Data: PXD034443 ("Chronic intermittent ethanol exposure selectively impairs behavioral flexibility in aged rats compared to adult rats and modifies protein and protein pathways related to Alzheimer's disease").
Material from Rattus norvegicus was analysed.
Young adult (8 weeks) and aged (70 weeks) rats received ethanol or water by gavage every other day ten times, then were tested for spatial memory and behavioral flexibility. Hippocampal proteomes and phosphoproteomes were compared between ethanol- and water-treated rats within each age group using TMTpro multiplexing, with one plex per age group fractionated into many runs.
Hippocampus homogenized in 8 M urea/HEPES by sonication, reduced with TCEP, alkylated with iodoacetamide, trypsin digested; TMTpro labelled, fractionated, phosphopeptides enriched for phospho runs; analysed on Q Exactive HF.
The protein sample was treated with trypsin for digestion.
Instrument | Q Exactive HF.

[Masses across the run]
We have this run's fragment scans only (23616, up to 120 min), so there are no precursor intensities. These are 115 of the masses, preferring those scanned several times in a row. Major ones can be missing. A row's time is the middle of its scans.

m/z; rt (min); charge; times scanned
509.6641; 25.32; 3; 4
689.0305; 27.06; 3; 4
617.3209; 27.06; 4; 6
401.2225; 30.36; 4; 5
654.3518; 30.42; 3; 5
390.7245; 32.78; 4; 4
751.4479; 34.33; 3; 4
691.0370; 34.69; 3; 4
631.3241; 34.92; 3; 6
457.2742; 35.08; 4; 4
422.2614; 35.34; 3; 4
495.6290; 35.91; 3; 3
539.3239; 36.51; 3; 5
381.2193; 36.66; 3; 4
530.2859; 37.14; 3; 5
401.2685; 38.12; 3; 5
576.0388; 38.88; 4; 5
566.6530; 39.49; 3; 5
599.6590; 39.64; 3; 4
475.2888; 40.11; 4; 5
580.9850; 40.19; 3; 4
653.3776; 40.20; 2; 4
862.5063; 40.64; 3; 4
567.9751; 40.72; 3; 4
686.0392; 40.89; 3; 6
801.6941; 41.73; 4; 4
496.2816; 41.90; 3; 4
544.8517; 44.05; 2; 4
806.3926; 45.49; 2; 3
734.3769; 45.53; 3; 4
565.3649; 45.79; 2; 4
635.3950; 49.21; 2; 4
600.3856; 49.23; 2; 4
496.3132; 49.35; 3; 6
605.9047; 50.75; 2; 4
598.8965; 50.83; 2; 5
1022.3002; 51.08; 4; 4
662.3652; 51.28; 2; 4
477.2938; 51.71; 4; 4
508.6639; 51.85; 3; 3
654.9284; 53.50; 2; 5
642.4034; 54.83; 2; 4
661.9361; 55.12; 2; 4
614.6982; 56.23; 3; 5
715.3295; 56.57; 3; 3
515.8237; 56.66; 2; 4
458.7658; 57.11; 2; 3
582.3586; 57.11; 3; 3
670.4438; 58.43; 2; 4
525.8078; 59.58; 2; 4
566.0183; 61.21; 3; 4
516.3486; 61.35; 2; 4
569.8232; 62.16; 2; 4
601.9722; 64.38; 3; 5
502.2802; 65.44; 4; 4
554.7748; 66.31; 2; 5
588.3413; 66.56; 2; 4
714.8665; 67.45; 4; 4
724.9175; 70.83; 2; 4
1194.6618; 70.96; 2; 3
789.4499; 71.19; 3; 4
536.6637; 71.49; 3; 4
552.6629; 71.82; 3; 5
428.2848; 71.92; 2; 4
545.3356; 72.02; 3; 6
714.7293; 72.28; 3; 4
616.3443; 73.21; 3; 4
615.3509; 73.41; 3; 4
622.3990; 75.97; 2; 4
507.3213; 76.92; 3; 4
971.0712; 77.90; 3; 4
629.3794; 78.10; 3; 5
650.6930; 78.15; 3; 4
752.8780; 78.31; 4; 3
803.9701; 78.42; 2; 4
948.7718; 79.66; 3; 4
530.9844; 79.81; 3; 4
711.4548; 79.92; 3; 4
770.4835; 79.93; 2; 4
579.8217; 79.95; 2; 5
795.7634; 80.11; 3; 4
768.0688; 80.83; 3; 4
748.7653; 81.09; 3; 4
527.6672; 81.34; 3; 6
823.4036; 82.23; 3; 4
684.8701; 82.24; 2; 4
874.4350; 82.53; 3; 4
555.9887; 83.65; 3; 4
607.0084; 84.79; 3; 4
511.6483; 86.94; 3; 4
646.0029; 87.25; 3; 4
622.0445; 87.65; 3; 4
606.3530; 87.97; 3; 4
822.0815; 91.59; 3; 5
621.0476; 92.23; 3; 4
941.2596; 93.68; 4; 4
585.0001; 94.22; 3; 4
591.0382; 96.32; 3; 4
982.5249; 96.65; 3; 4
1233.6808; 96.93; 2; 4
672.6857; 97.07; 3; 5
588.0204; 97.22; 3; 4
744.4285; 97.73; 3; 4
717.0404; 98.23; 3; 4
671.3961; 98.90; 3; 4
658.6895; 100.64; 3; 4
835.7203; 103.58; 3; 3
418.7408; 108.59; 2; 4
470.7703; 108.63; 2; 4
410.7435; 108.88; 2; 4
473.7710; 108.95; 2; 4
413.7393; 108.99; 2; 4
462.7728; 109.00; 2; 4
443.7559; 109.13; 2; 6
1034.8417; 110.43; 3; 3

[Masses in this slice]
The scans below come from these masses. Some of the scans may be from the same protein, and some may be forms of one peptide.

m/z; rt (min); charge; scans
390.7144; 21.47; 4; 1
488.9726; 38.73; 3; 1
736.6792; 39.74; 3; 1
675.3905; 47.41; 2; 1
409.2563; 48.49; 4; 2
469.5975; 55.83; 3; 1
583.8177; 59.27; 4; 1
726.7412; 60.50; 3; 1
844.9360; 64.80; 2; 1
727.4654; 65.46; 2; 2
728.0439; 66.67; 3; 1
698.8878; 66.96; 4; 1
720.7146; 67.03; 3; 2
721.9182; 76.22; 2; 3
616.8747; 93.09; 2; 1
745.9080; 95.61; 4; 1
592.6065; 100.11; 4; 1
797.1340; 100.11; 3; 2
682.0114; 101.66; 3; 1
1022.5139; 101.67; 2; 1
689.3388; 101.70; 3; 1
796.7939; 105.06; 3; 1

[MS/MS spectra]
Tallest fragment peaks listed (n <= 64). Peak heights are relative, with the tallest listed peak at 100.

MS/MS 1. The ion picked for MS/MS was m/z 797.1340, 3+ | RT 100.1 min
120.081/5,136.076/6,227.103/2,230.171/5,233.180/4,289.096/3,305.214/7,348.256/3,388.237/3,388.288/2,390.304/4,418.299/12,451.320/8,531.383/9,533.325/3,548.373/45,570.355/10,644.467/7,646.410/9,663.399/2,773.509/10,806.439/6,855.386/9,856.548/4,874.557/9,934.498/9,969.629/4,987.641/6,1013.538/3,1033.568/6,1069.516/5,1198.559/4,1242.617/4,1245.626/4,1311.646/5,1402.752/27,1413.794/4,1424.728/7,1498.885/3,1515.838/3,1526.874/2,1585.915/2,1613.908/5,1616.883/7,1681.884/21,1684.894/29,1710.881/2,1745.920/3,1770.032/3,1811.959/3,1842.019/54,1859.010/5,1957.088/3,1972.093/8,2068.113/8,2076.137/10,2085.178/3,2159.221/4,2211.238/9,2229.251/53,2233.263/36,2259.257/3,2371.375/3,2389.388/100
Ions assigned: none
Candidate peptides: unidentified

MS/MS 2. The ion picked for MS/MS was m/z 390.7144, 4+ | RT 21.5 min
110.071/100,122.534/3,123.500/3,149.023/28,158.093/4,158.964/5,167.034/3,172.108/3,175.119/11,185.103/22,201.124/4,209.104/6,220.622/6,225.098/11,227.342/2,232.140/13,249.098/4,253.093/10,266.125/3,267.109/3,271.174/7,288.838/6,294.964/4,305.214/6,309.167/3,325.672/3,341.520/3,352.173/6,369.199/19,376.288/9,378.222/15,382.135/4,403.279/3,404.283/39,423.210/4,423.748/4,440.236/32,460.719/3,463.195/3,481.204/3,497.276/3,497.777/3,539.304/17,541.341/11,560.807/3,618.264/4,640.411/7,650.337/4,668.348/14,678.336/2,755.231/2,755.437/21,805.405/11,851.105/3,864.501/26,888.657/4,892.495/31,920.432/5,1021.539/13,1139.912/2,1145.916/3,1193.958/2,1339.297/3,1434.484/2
Ions assigned: 110.071 -> H immonium | 158.093 -> y(1)-NH3 | 175.119 -> y(1) | 185.103 -> y(3)^2+ | 209.104 -> int AH | 220.622 -> y(4)^2+ | 225.098 -> int DH-CO | 232.140 -> y(2) | 249.098 -> int HE-H2O | 253.093 -> int DH | 266.125 -> int AHG | 267.109 -> int HE | 271.174 -> b(2)^2+ | 305.214 -> whole tag | 325.672 -> y(6)-H2O^2+ | 352.173 -> y(3)-NH3 | 369.199 -> y(3) | 376.288 -> a(1) | 378.222 -> b(4)^2+ | 382.135 -> int DHE | 404.283 -> b(1) | 423.210 -> y(4)-NH3 | 440.236 -> y(4) | 460.719 -> y(8)^2+ | 481.204 -> int VDHE | 539.304 -> y(5) | 541.341 -> b(2) | 560.807 -> b(7)^2+ | 640.411 -> b(3) | 650.337 -> y(6)-H2O | 668.348 -> y(6) | 755.437 -> b(4) | 805.405 -> y(7) | 864.501 -> a(5) | 892.495 -> b(5) | 920.432 -> y(8) | 1021.539 -> b(6)
Candidate peptides:
#1 [TMTpro]-VHVDHEVAHGR: 99%

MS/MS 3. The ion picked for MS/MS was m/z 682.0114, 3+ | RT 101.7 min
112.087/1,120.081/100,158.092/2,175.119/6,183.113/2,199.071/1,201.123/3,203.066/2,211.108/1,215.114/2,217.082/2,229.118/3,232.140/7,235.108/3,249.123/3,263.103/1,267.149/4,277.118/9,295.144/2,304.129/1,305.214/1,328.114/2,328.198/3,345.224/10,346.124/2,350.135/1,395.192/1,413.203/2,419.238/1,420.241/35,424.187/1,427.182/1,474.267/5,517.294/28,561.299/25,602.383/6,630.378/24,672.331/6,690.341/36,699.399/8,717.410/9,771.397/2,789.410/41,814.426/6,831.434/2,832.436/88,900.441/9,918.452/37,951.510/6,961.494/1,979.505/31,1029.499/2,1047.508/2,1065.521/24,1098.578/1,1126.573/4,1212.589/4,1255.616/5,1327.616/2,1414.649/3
Ions assigned: 112.087 -> R-NH3 immonium | 120.081 -> F immonium | 158.092 -> y(1)-NH3 | 175.119 -> y(1) | 183.113 -> int LS-H2O | 199.071 -> int ES-H2O | 201.123 -> int LS | 203.066 -> int SD | 211.108 -> int EV-H2O | 215.114 -> y(2)-NH3 | 217.082 -> int ES | 229.118 -> int EV | 232.140 -> y(2) | 235.108 -> int DF-CO | 249.123 -> int FE-CO | 263.103 -> int DF | 267.149 -> int FF-CO | 277.118 -> int FE | 295.144 -> int FF | 305.214 -> whole tag | 328.114 -> int ESE-H2O | 328.198 -> y(3)-NH3 | 345.224 -> y(3) | 346.124 -> int ESE | 350.135 -> int SDF | 413.203 -> int PLSD | 420.241 -> b(1) | 424.187 -> int FFE | 474.267 -> y(4) | 517.294 -> b(2) | 561.299 -> y(5) | 602.383 -> a(3) | 630.378 -> b(3) | 672.331 -> y(6)-H2O | 690.341 -> y(6) | 699.399 -> b(4)-H2O | 717.410 -> b(4) | 771.397 -> y(7)-H2O | 789.410 -> y(7) | 814.426 -> b(5)-H2O | 832.436 -> b(5) | 900.441 -> y(8)-H2O | 918.452 -> y(8) | 951.510 -> a(6) | 961.494 -> b(6)-H2O | 979.505 -> b(6) | 1047.508 -> y(9)-H2O | 1065.521 -> y(9) | 1098.578 -> a(7) | 1126.573 -> b(7) | 1212.589 -> y(10) | 1255.616 -> b(8) | 1327.616 -> y(11) | 1414.649 -> y(12)
Candidate peptides:
#1 [TMTpro]-DPLSDFFEVESELGR: 99%

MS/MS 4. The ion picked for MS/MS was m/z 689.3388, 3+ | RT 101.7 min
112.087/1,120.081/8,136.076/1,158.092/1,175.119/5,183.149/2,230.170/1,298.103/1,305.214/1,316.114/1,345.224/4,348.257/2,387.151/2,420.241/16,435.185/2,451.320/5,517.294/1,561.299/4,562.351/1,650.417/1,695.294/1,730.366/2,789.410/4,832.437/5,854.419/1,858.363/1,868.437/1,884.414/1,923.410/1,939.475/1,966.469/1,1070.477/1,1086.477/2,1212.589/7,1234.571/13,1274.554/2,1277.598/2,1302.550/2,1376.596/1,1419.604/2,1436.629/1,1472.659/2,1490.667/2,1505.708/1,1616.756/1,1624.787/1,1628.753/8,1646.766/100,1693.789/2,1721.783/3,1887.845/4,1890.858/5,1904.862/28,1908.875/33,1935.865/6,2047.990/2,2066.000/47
Relative to scan 3, this peptide measures about 21.98 Da heavier. The peaks in common include that scan's b(1), b(2), y(1), y(3), y(5), y(7) and y(10). Moved by the same mass: scan 3's b(5) to 854.419, b(8) to 1277.598, y(12) to 1436.629.
Ions assigned: 112.087 -> R-NH3 immonium | 120.081 -> F immonium | 158.092 -> y(1)-NH3 | 175.119 -> y(1) | 305.214 -> whole tag | 345.224 -> y(3) | 420.241 -> b(1) | 435.185 -> int PLSD[Cation:Na] | 517.294 -> b(2) | 561.299 -> y(5) | 789.410 -> y(7) | 854.419 -> b(5) | 1212.589 -> y(10) | 1277.598 -> b(8) | 1419.604 -> y(12)-NH3 | 1436.629 -> y(12) | 1505.708 -> b(10) | 1628.753 -> y(14)-H2O | 1646.766 -> y(14) | 1693.789 -> a(12) | 1721.783 -> b(12) | 2066.000 -> precursor
Candidate peptides:
#1 [TMTpro]-DPLSDFFEVESELGR plus a sodium ion in place of a proton (+21.982 Da), site not determined: 90%

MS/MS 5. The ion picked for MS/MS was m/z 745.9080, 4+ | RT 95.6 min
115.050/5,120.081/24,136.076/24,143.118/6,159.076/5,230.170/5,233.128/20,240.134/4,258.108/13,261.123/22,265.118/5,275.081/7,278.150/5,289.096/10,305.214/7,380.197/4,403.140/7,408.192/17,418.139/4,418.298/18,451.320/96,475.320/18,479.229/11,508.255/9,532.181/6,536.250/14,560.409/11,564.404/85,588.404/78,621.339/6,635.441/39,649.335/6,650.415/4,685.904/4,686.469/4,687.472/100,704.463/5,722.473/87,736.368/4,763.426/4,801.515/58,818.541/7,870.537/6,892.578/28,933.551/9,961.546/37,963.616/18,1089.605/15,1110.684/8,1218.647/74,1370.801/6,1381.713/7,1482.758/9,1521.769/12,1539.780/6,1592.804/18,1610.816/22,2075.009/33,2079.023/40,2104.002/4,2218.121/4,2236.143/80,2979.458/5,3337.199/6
Ions assigned: 115.050 -> int GG | 120.081 -> F immonium | 136.076 -> Y immonium | 159.076 -> int TG | 233.128 -> int PY-CO | 258.108 -> int QE | 261.123 -> int PY | 265.118 -> int YT | 275.081 -> int GGC[Carbamidomethyl] | 289.096 -> int C[Carbamidomethyl]Q | 305.214 -> whole tag | 403.140 -> int GGC[Carbamidomethyl]Q | 408.192 -> int PYF | 418.139 -> int C[Carbamidomethyl]QE | 418.298 -> b(1) | 451.320 -> y(1) | 475.320 -> b(2) | 479.229 -> int APYF | 536.250 -> int PYFAG | 560.409 -> a(3) | 564.404 -> y(2) | 588.404 -> b(3) | 635.441 -> y(3) | 649.335 -> int PYFAGI | 685.904 -> y(10)^2+ | 687.472 -> b(4) | 704.463 -> y(4)-H2O | 722.473 -> y(4) | 801.515 -> b(6) | 892.578 -> y(6) | 933.551 -> a(7) | 961.546 -> b(7) | 963.616 -> y(7) | 1089.605 -> b(8) | 1110.684 -> y(8) | 1218.647 -> b(9) | 1370.801 -> y(10) | 1381.713 -> b(10) | 1482.758 -> b(11) | 1521.769 -> b(12)-H2O | 1539.780 -> b(12) | 1592.804 -> b(13)-H2O | 1610.816 -> b(13)
Candidate peptides:
#1 [TMTpro]-IGIVGGC[Carbamidomethyl]QEYTGAPYFAGISALK[TMTpro]: 99%

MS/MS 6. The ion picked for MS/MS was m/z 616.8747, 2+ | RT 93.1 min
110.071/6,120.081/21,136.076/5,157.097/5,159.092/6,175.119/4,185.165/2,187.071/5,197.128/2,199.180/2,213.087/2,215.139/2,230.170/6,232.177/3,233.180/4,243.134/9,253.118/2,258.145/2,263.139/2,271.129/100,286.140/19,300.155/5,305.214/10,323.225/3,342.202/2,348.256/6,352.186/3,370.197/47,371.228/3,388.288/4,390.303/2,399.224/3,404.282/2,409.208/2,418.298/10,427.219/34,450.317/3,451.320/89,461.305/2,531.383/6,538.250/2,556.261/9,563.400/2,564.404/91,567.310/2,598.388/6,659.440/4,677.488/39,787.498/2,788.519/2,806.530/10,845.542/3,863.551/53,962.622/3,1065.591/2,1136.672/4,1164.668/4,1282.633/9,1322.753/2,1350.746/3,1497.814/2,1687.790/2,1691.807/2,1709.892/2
Ions assigned: 157.097 -> int VG | 187.071 -> int GE | 243.134 -> a(2) | 253.118 -> b(2)-H2O | 271.129 -> b(2) | 286.140 -> int VGE | 300.155 -> int GEI | 305.214 -> whole tag | 342.202 -> a(3) | 352.186 -> b(3)-H2O | 370.197 -> b(3) | 399.224 -> a(4) | 409.208 -> b(4)-H2O | 427.219 -> b(4) | 451.320 -> y(1) | 538.250 -> b(5)-H2O | 556.261 -> b(5) | 564.404 -> y(2) | 677.488 -> y(3) | 788.519 -> y(4)-H2O | 806.530 -> y(4) | 845.542 -> y(5)-H2O | 863.551 -> y(5) | 962.622 -> y(6)
Candidate peptides:
#1 [Acetyl]-DLVGEILK[TMTpro]: 70%
#2 [Acetyl]-DVLGEILK[TMTpro]: 5%
#3 another sequence or form: 25%

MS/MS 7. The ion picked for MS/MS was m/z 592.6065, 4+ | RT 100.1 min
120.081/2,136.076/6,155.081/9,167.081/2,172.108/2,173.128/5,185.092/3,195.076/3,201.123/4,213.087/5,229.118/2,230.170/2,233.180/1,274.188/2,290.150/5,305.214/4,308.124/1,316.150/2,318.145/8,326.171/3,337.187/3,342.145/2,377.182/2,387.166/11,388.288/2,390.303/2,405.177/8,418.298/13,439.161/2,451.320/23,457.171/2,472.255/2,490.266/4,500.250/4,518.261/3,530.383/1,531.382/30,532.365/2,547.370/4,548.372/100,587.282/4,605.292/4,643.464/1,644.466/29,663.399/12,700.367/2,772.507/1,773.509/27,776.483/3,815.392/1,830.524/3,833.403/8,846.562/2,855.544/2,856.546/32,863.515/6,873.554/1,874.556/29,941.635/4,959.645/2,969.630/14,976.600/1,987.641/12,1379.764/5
Ions assigned: 136.076 -> Y immonium | 155.081 -> int PG | 173.128 -> int SL-CO | 185.092 -> int DP-CO | 201.123 -> int SL | 213.087 -> int DP | 229.118 -> int LD | 305.214 -> whole tag | 308.124 -> int GYS | 316.150 -> int SLD | 318.145 -> int PGY | 326.171 -> int LDP | 390.303 -> a(1) | 405.177 -> int PGYS | 418.298 -> b(1) | 451.320 -> y(1) | 518.261 -> int PGYSL | 531.382 -> b(2) | 548.372 -> y(2) | 605.292 -> int PGYSLS | 644.466 -> b(3) | 663.399 -> y(3) | 773.509 -> b(4) | 776.483 -> y(4) | 846.562 -> a(5) | 856.546 -> b(5)-H2O | 863.515 -> y(5) | 874.556 -> b(5) | 959.645 -> a(6) | 969.630 -> b(6)-H2O | 976.600 -> y(6) | 987.641 -> b(6)
Candidate peptides:
#1 [TMTpro]-LLLETLPGYSLSLDPK[TMTpro]: 99%

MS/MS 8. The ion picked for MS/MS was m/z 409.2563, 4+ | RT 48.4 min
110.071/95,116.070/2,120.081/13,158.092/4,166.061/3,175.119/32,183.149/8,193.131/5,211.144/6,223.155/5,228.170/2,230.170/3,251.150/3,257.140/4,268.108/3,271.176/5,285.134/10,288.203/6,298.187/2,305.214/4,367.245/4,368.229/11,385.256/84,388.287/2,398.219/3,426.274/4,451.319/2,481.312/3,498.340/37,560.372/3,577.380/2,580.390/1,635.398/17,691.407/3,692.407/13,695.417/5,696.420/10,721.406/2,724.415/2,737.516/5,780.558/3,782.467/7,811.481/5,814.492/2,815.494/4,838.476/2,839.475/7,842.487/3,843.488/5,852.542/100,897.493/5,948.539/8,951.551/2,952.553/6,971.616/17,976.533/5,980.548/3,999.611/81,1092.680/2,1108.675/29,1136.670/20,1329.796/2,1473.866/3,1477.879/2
Ions assigned: 110.071 -> H immonium | 120.081 -> F immonium | 158.092 -> y(1)-NH3 | 175.119 -> y(1) | 183.149 -> int LP-CO | 193.131 -> y(3)^2+ | 211.144 -> int LP | 223.155 -> int HL-CO | 251.150 -> int HL | 257.140 -> int FH-CO | 271.176 -> y(2)-NH3 | 285.134 -> int FH | 288.203 -> y(2) | 305.214 -> whole tag | 367.245 -> y(3)-H2O | 368.229 -> y(3)-NH3 | 385.256 -> y(3) | 398.219 -> int FHL | 481.312 -> y(4)-NH3 | 498.340 -> y(4) | 635.398 -> y(5) | 737.516 -> b(1) | 782.467 -> y(6) | 852.542 -> b(2) | 897.493 -> y(7) | 971.616 -> a(3) | 999.611 -> b(3) | 1108.675 -> a(4) | 1136.670 -> b(4)
Candidate peptides:
#1 [TMTpro]-K[TMTpro]DFHLPLR: 99%

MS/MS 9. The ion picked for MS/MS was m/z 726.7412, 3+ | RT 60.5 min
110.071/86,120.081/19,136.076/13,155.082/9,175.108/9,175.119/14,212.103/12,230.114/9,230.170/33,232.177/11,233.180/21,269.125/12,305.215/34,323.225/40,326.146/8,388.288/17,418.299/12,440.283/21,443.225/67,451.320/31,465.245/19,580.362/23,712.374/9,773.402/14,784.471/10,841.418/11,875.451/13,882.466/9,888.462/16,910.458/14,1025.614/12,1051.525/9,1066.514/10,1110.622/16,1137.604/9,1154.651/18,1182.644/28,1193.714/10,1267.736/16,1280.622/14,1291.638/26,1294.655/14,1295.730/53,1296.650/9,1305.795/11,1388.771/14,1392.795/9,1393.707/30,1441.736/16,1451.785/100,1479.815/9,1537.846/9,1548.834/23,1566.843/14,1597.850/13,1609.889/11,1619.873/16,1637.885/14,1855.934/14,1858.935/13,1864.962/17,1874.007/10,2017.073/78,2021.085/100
Ions assigned: 120.081 -> F immonium | 136.076 -> Y immonium | 305.215 -> whole tag | 451.320 -> y(1) | 465.245 -> b(1) | 580.362 -> y(2) | 888.462 -> b(4) | 1051.525 -> b(5)
Candidate peptides:
#1 [TMTpro]-C[Carbamidomethyl]LFYYK[TMTpro]DEK[TMTpro]: 90%

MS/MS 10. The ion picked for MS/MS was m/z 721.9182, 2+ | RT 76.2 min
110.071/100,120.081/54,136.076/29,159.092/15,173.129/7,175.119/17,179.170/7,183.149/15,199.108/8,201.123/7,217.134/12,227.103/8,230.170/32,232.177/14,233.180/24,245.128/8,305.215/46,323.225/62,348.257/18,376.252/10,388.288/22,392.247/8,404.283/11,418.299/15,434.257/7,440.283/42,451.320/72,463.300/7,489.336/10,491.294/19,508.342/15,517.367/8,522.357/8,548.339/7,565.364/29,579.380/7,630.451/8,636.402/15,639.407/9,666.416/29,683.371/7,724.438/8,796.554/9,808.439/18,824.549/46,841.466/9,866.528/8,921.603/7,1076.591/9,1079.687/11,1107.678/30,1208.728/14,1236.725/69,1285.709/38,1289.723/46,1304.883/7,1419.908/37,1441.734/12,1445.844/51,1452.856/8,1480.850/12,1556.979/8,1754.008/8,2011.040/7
Ions assigned: none
Candidate peptides: unidentified

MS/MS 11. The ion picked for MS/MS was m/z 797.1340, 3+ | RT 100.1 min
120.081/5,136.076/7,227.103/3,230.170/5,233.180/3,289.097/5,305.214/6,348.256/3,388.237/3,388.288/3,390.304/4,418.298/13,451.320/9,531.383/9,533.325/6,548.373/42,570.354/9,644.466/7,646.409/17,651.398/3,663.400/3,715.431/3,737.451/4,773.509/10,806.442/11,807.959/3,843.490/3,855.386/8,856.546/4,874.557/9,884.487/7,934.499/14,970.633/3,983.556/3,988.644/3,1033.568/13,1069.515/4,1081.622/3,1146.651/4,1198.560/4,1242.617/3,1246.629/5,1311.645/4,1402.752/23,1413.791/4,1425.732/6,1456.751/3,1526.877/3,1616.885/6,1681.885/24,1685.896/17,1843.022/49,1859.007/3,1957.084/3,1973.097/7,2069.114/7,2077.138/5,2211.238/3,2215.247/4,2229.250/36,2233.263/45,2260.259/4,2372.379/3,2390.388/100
Ions assigned: none
Candidate peptides: no confident match

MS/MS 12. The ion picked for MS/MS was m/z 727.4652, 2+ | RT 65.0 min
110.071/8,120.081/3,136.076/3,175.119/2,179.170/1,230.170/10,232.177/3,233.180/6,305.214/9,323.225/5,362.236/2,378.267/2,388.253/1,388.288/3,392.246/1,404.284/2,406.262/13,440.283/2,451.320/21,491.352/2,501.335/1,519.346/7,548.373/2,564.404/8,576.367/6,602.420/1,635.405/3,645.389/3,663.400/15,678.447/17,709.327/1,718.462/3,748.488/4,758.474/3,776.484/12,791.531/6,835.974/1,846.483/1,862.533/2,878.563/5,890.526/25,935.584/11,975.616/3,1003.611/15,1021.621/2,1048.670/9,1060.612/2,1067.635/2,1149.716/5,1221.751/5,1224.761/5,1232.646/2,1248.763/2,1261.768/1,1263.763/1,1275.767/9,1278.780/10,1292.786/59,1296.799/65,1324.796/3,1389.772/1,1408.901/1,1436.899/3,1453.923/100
Ions assigned: 305.214 -> whole tag | 378.267 -> a(1) | 406.262 -> b(1) | 451.320 -> y(1) | 491.352 -> a(2) | 501.335 -> b(2)-H2O | 519.346 -> b(2) | 548.373 -> a(3) | 564.404 -> y(2) | 576.367 -> b(3) | 635.405 -> a(4) | 645.389 -> b(4)-H2O | 663.400 -> b(4) | 678.447 -> y(3) | 718.462 -> precursor-H2O^2+ | 748.488 -> a(5) | 758.474 -> b(5)-H2O | 776.484 -> b(5) | 791.531 -> y(4) | 862.533 -> a(6) | 878.563 -> y(5) | 890.526 -> b(6) | 935.584 -> y(6) | 975.616 -> a(7) | 1003.611 -> b(7) | 1048.670 -> y(7) | 1453.923 -> precursor
Candidate peptides:
#1 [TMTpro]-TLGSINIK[TMTpro]: 99%

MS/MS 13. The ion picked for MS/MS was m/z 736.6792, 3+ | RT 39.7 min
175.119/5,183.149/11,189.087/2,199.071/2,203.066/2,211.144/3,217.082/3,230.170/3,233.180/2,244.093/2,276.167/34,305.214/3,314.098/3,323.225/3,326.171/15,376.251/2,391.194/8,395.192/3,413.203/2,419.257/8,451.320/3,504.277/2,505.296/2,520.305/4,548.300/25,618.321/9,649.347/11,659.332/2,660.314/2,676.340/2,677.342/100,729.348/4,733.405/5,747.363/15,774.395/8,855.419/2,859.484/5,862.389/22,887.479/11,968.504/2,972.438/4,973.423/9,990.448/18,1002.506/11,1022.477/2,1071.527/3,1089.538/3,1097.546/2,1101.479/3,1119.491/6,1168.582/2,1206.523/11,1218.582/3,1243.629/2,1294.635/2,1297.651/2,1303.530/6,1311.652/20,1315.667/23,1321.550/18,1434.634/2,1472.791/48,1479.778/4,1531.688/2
Ions assigned: 175.119 -> y(1) | 183.149 -> int PI-CO | 189.087 -> int SE-CO | 199.071 -> int SE-H2O | 203.066 -> int DS | 211.144 -> int PI | 217.082 -> int SE | 244.093 -> int QD | 276.167 -> y(2) | 305.214 -> whole tag | 326.171 -> int PID | 391.194 -> y(3) | 413.203 -> int PIDS | 419.257 -> b(1) | 504.277 -> y(4) | 520.305 -> a(2) | 548.300 -> b(2) | 618.321 -> y(5) | 649.347 -> a(3) | 659.332 -> b(3)-H2O | 660.314 -> b(3)-NH3 | 677.342 -> b(3) | 729.348 -> y(6)-H2O | 747.363 -> y(6) | 774.395 -> b(4) | 859.484 -> a(5) | 862.389 -> y(7) | 887.479 -> b(5) | 972.438 -> y(8)-H2O | 973.423 -> y(8)-NH3 | 990.448 -> y(8) | 1002.506 -> b(6) | 1071.527 -> b(7)-H2O | 1089.538 -> b(7) | 1101.479 -> y(9)-H2O | 1119.491 -> y(9) | 1206.523 -> y(10) | 1218.582 -> b(8) | 1303.530 -> y(11)-H2O | 1321.550 -> y(11) | 1434.634 -> y(12) | 1531.688 -> y(13)
Candidate peptides:
#1 [TMTpro]-NEEPIDSEQDENIDTR: 99%

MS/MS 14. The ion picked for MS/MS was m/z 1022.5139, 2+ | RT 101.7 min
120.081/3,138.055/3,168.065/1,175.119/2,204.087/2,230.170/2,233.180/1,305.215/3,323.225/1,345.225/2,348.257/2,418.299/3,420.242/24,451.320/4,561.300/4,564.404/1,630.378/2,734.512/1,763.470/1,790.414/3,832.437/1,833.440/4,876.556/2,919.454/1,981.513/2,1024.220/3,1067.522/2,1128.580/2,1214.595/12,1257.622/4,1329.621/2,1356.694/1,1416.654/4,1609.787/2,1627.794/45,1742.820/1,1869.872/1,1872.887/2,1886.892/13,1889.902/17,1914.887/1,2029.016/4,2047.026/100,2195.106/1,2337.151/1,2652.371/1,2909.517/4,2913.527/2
The same neutral mass as scan 3, in a different charge state and at about the same time. Recurring here: that scan's b(1), b(3), b(5), y(1), y(3) and y(5).
Ions assigned: 120.081 -> F immonium | 175.119 -> y(1) | 305.215 -> whole tag | 345.225 -> y(3) | 420.242 -> b(1) | 561.300 -> y(5) | 630.378 -> b(3) | 832.437 -> b(5)
Candidate peptides:
#1 [TMTpro]-DPLSDFFEVESELGR: 90%

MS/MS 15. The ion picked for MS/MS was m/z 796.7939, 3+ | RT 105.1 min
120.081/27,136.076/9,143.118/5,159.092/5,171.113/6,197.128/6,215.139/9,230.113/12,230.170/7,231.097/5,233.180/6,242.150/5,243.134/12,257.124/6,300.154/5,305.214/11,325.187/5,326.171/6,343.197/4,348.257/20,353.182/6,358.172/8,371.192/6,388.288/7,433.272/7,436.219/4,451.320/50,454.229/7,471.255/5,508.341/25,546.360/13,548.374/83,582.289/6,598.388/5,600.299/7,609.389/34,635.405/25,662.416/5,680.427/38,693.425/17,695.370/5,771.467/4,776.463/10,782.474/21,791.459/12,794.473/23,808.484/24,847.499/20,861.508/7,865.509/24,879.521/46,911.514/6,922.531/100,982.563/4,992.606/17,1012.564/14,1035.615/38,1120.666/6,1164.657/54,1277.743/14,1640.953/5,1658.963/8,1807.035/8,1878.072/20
Ions assigned: 120.081 -> F immonium | 143.118 -> int GL-CO | 171.113 -> int GL | 215.139 -> int LE-CO | 230.113 -> int TAG | 231.097 -> int TE | 242.150 -> int AGL | 243.134 -> int LE | 300.154 -> int GLE | 305.214 -> whole tag | 343.197 -> int TAGL | 371.192 -> int AGLE | 433.272 -> b(1) | 451.320 -> y(1) | 546.360 -> b(2) | 548.374 -> y(2) | 635.405 -> y(3) | 693.425 -> b(3) | 776.463 -> b(4)-H2O | 782.474 -> y(4) | 794.473 -> b(4) | 847.499 -> b(5)-H2O | 865.509 -> b(5) | 911.514 -> y(5) | 922.531 -> b(6) | 1012.564 -> y(6) | 1035.615 -> b(7) | 1164.657 -> b(8) | 1277.743 -> b(9)
Candidate peptides:
#1 [TMTpro]-QLFTAGLELVTEFSPK[TMTpro]: 99%

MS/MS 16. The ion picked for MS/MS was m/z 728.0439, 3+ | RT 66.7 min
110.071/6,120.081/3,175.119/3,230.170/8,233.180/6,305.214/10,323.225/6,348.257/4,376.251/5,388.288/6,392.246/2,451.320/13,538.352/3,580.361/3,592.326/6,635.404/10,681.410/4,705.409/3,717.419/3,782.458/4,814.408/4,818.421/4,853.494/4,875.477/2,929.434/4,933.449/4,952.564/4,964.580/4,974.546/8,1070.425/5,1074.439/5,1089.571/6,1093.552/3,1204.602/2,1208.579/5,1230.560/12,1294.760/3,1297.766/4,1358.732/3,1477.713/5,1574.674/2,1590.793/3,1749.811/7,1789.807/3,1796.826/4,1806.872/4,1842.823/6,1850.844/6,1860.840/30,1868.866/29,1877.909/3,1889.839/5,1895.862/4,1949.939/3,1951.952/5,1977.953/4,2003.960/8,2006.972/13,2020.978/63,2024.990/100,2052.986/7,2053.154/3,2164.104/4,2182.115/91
Ions assigned: 305.214 -> whole tag | 348.257 -> a(1) | 376.251 -> b(1) | 451.320 -> y(1) | 580.361 -> y(2) | 592.326 -> b(3) | 681.410 -> y(3) | 705.409 -> b(4) | 782.458 -> y(4) | 853.494 -> y(5) | 952.564 -> y(6) | 1089.571 -> y(7) | 1093.552 -> b(7) | 1204.602 -> y(8) | 1230.560 -> b(8) | 1477.713 -> y(10) | 1590.793 -> y(11) | 1806.872 -> y(13) | 2182.115 -> precursor
Candidate peptides:
#1 [TMTpro]-ASEIC[Carbamidomethyl]LDDVATTEK[TMTpro] and a sodium ion in place of a proton (+21.982 Da), position not fixed by the fragments: 40%
#2 another sequence or form: 60%

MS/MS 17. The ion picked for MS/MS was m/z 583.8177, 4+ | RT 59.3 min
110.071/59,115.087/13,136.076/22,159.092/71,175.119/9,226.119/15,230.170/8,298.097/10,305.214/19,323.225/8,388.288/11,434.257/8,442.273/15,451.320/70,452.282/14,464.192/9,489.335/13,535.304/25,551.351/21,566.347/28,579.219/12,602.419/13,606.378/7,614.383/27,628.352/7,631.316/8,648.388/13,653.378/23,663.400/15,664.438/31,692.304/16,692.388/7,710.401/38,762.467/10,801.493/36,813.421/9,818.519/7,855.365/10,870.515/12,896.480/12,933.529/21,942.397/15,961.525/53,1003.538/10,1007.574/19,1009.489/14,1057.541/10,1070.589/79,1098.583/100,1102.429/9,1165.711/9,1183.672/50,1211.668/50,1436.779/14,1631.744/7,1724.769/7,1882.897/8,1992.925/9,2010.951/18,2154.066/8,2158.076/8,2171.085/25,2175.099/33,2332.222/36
Ions assigned: 110.071 -> H immonium | 159.092 -> W immonium | 226.119 -> int PQ | 298.097 -> int HC[Carbamidomethyl] | 305.214 -> whole tag | 451.320 -> y(1) | 452.282 -> b(1) | 551.351 -> b(2) | 566.347 -> y(2) | 653.378 -> y(3) | 664.438 -> b(3) | 692.388 -> y(4)-H2O | 710.401 -> y(4) | 801.493 -> b(4) | 896.480 -> y(5) | 933.529 -> a(5) | 961.525 -> b(5) | 1070.589 -> a(6) | 1098.583 -> b(6) | 1183.672 -> a(7) | 1211.668 -> b(7) | 1436.779 -> b(9)
Candidate peptides:
#1 [TMTpro]-FVIHC[Carbamidomethyl]HIPQWGSDK[TMTpro]: 99%

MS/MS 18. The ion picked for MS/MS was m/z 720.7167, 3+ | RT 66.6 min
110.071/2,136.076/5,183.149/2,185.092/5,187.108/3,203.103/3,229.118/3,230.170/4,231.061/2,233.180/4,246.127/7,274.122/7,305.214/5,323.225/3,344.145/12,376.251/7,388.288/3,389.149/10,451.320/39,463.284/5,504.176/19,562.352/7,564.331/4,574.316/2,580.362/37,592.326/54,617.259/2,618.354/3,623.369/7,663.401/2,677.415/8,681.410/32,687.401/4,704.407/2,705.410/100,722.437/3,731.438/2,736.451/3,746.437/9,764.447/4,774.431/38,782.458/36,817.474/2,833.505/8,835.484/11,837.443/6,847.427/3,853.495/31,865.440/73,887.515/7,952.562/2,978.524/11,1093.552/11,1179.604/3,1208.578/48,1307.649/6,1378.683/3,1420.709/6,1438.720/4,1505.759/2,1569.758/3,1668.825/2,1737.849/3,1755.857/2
Ions assigned: 185.092 -> int TT-H2O | 203.103 -> int TT | 229.118 -> int LD | 231.061 -> int DD | 246.127 -> int IC[Carbamidomethyl]-CO | 274.122 -> int IC[Carbamidomethyl] | 305.214 -> whole tag | 344.145 -> int LDD | 376.251 -> b(1) | 389.149 -> int C[Carbamidomethyl]LD | 451.320 -> y(1) | 463.284 -> b(2) | 504.176 -> int C[Carbamidomethyl]LDD | 562.352 -> y(2)-H2O | 564.331 -> a(3) | 574.316 -> b(3)-H2O | 580.362 -> y(2) | 592.326 -> b(3) | 663.401 -> y(3)-H2O | 677.415 -> a(4) | 681.410 -> y(3) | 687.401 -> b(4)-H2O | 705.410 -> b(4) | 764.447 -> y(4)-H2O | 782.458 -> y(4) | 835.484 -> y(5)-H2O | 837.443 -> a(5) | 847.427 -> b(5)-H2O | 853.495 -> y(5) | 865.440 -> b(5) | 952.562 -> y(6) | 978.524 -> b(6) | 1093.552 -> b(7) | 1208.578 -> b(8) | 1307.649 -> b(9) | 1378.683 -> b(10)
Candidate peptides:
#1 [TMTpro]-ASEIC[Carbamidomethyl]LDDVATTEK[TMTpro]: 99%

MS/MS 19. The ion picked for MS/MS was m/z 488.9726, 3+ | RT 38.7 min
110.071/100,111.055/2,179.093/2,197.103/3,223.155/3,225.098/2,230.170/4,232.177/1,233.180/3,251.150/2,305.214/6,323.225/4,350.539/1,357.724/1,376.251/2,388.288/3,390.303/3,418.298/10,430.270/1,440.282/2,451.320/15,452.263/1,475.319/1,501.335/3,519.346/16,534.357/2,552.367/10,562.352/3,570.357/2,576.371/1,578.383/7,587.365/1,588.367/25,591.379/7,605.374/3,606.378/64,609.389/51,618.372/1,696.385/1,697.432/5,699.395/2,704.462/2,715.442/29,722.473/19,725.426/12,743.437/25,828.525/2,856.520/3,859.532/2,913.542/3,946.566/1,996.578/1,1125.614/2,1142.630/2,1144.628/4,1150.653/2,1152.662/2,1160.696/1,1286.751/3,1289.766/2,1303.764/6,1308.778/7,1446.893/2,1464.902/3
Ions assigned: 110.071 -> H immonium | 197.103 -> int SH-CO | 223.155 -> int HL-CO | 225.098 -> int SH | 251.150 -> int HL | 305.214 -> whole tag | 390.303 -> a(1) | 418.298 -> b(1) | 430.270 -> y(5)^2+ | 451.320 -> y(1) | 501.335 -> b(2)-H2O | 519.346 -> b(2) | 534.357 -> y(2)-H2O | 552.367 -> y(2) | 578.383 -> a(3) | 588.367 -> b(3)-H2O | 591.379 -> y(3)-H2O | 606.378 -> b(3) | 609.389 -> y(3) | 704.462 -> y(4)-H2O | 715.442 -> a(4) | 722.473 -> y(4) | 725.426 -> b(4)-H2O | 743.437 -> b(4) | 828.525 -> a(5) | 856.520 -> b(5) | 859.532 -> y(5) | 913.542 -> b(6) | 946.566 -> y(6) | 996.578 -> b(7)-H2O | 1464.902 -> precursor
Candidate peptides:
#1 [TMTpro]-LTSHLGTK[TMTpro]: 99%

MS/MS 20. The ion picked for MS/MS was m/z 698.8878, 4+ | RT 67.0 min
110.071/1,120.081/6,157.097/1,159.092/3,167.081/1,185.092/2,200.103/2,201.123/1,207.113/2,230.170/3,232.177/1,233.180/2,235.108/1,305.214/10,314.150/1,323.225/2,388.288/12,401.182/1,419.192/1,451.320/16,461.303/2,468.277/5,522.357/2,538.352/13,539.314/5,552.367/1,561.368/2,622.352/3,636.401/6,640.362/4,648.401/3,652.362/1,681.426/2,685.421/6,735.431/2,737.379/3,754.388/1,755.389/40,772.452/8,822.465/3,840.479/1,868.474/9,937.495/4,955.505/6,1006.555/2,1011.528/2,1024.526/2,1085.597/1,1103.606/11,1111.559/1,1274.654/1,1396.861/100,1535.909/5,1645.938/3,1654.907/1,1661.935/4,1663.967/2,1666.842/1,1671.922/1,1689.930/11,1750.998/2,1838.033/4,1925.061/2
Ions assigned: 120.081 -> F immonium | 157.097 -> int PS-CO | 167.081 -> int PS-H2O | 185.092 -> int PS | 201.123 -> int IS | 207.113 -> int SF-CO | 235.108 -> int SF | 305.214 -> whole tag | 419.192 -> int PSFS | 451.320 -> y(1) | 468.277 -> b(1) | 538.352 -> y(2) | 539.314 -> b(2) | 561.368 -> int QK[TMTpro] | 622.352 -> b(3)-H2O | 640.362 -> b(3) | 648.401 -> int SQK[TMTpro] | 685.421 -> y(3) | 735.431 -> int SSQK[TMTpro] | 737.379 -> b(4)-H2O | 755.389 -> b(4) | 772.452 -> y(4) | 840.479 -> a(5) | 868.474 -> b(5) | 955.505 -> b(6) | 1006.555 -> y(6) | 1024.526 -> b(7)-H2O | 1085.597 -> y(7)-H2O | 1103.606 -> y(7) | 1111.559 -> b(8)-H2O | 1535.909 -> y(8) | 1661.935 -> a(10) | 1663.967 -> y(9) | 1671.922 -> b(10)-H2O | 1689.930 -> b(10) | 1750.998 -> y(10) | 1838.033 -> y(11) | 1925.061 -> y(12)
Candidate peptides:
#1 [TMTpro]-YATDISSSQK[TMTpro]PSFSFSK[TMTpro]: 99%

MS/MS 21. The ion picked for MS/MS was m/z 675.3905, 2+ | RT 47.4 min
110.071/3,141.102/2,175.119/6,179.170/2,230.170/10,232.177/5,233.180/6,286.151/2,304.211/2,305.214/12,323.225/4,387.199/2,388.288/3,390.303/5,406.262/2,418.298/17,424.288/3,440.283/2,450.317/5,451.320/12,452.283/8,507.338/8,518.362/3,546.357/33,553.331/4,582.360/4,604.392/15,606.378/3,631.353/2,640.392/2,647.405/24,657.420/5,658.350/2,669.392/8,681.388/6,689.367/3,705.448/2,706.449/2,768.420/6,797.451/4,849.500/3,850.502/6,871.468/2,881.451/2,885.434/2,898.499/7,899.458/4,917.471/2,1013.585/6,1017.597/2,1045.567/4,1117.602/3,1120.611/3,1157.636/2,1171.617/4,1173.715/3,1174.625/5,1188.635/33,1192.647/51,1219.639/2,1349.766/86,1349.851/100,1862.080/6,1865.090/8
Ions assigned: 305.214 -> whole tag | 424.288 -> a(1) | 451.320 -> y(1) | 452.283 -> b(1) | 582.360 -> y(2) | 669.392 -> y(3) | 681.388 -> b(4) | 768.420 -> b(5) | 871.468 -> a(6) | 881.451 -> b(6)-H2O | 898.499 -> y(6) | 899.458 -> b(6) | 1349.766 -> precursor
Candidate peptides:
#1 [TMTpro]-FSAASMK[TMTpro]: 90%

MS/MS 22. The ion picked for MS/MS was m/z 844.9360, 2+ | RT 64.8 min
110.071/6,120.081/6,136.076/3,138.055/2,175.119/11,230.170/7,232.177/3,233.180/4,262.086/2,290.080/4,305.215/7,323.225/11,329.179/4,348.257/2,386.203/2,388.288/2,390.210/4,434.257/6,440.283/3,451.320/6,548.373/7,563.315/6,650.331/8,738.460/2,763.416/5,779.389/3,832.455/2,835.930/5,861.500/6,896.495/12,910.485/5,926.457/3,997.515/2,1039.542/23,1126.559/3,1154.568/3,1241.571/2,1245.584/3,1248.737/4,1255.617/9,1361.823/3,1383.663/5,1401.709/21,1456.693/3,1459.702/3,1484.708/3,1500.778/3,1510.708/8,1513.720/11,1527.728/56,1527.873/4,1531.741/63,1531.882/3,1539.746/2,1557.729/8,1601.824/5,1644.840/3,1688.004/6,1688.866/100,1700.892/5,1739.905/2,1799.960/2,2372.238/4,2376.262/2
Ions assigned: 120.081 -> F immonium | 175.119 -> y(1) | 305.215 -> whole tag | 434.257 -> b(1) | 563.315 -> y(5) | 650.331 -> b(3) | 763.416 -> b(4) | 779.389 -> y(7) | 835.930 -> precursor-H2O^2+ | 910.485 -> b(5) | 926.457 -> y(8) | 997.515 -> b(6) | 1039.542 -> y(9) | 1126.559 -> b(7) | 1154.568 -> y(10) | 1255.617 -> y(11) | 1383.663 -> b(10)-H2O | 1688.866 -> precursor
Candidate peptides:
#1 [TMTpro]-ETDLFSETSSIR: 99%

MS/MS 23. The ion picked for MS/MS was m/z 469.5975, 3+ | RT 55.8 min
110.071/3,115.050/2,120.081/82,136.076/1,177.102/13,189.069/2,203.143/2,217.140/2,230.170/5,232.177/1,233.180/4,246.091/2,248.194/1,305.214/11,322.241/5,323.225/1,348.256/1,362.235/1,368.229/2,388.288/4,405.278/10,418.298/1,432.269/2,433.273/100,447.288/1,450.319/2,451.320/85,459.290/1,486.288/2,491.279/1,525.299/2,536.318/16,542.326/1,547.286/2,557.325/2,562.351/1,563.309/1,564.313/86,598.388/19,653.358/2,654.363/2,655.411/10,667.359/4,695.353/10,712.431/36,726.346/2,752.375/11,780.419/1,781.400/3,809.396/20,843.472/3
Ions assigned: 115.050 -> int GG | 120.081 -> F immonium | 189.069 -> int MG | 246.091 -> int MGG | 305.214 -> whole tag | 405.278 -> a(1) | 433.273 -> b(1) | 451.320 -> y(1) | 536.318 -> a(2) | 547.286 -> b(2)-NH3 | 564.313 -> b(2) | 598.388 -> y(2) | 655.411 -> y(3) | 667.359 -> a(3) | 695.353 -> b(3) | 712.431 -> y(4) | 752.375 -> b(4) | 781.400 -> a(5) | 809.396 -> b(5) | 843.472 -> y(5)
Candidate peptides:
#1 [TMTpro]-QMMGGFK[TMTpro]: 99%

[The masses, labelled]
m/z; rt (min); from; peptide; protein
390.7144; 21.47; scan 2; [TMTpro]-VHVDHEVAHGR; Elp1
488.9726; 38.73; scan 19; [TMTpro]-LTSHLGTK[TMTpro]; Apc
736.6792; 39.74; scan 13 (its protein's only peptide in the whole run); [TMTpro]-NEEPIDSEQDENIDTR; Unc5d (rests on one peptide)
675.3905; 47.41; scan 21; [TMTpro]-FSAASMK[TMTpro]; Nisch
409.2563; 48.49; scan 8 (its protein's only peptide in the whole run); [TMTpro]-K[TMTpro]DFHLPLR; Cpm (rests on one peptide)
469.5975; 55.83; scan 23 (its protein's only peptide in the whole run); [TMTpro]-QMMGGFK[TMTpro]; Pacsin2 (rests on one peptide)
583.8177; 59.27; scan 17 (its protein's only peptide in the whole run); [TMTpro]-FVIHC[Carbamidomethyl]HIPQWGSDK[TMTpro]; Macroh2a2 (rests on one peptide)
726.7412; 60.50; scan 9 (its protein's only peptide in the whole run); [TMTpro]-C[Carbamidomethyl]LFYYK[TMTpro]DEK[TMTpro]; Plekha6 (rests on one peptide)
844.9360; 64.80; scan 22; [TMTpro]-ETDLFSETSSIR; Elp1
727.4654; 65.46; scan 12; [TMTpro]-TLGSINIK[TMTpro]; Mcat
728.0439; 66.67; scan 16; [TMTpro]-ASEIC[Carbamidomethyl]LDDVATTEK[TMTpro] with a sodium ion in place of a proton (+21.982 Da) (unlocalised) (only a guess); Nisch, if the peptide is right
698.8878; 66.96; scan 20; [TMTpro]-YATDISSSQK[TMTpro]PSFSFSK[TMTpro]; Apc
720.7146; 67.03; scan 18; [TMTpro]-ASEIC[Carbamidomethyl]LDDVATTEK[TMTpro]; Nisch
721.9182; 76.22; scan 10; unlabelled; -
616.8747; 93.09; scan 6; [Acetyl]-DLVGEILK[TMTpro] (uncertain); -
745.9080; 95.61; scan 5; [TMTpro]-IGIVGGC[Carbamidomethyl]QEYTGAPYFAGISALK[TMTpro]; Naxd
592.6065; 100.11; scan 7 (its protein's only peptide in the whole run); [TMTpro]-LLLETLPGYSLSLDPK[TMTpro]; Trappc9 (rests on one peptide)
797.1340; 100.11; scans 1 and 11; unlabelled; -
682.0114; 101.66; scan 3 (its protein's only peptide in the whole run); [TMTpro]-DPLSDFFEVESELGR; Camk4 (rests on one peptide)
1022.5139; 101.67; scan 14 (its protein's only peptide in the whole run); [TMTpro]-DPLSDFFEVESELGR; Camk4 (rests on one peptide)
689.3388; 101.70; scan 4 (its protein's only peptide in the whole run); [TMTpro]-DPLSDFFEVESELGR, carrying a sodium ion in place of a proton (+21.982 Da) at an undetermined site; Camk4 (rests on one peptide)
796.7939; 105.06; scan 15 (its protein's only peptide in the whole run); [TMTpro]-QLFTAGLELVTEFSPK[TMTpro]; Ints8 (rests on one peptide)

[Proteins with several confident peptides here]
- Scans 2 and 22: 2 peptides of Elongator complex protein 1 (Elp1, Q8VHU4). These scans cover residues 1150-1172 of its 1331 residues.
- Scans 18 and 21: 2 peptides of Nischarin (Nisch, Q4G017). These scans cover residues 250-256 and 433-446 of its 1502 residues. Scan 16 may belong here too.
- Scans 19 and 20: 2 peptides of Adenomatous polyposis coli protein (Apc, P70478). These scans cover residues 302-309 and 1181-1197 of its 2842 residues.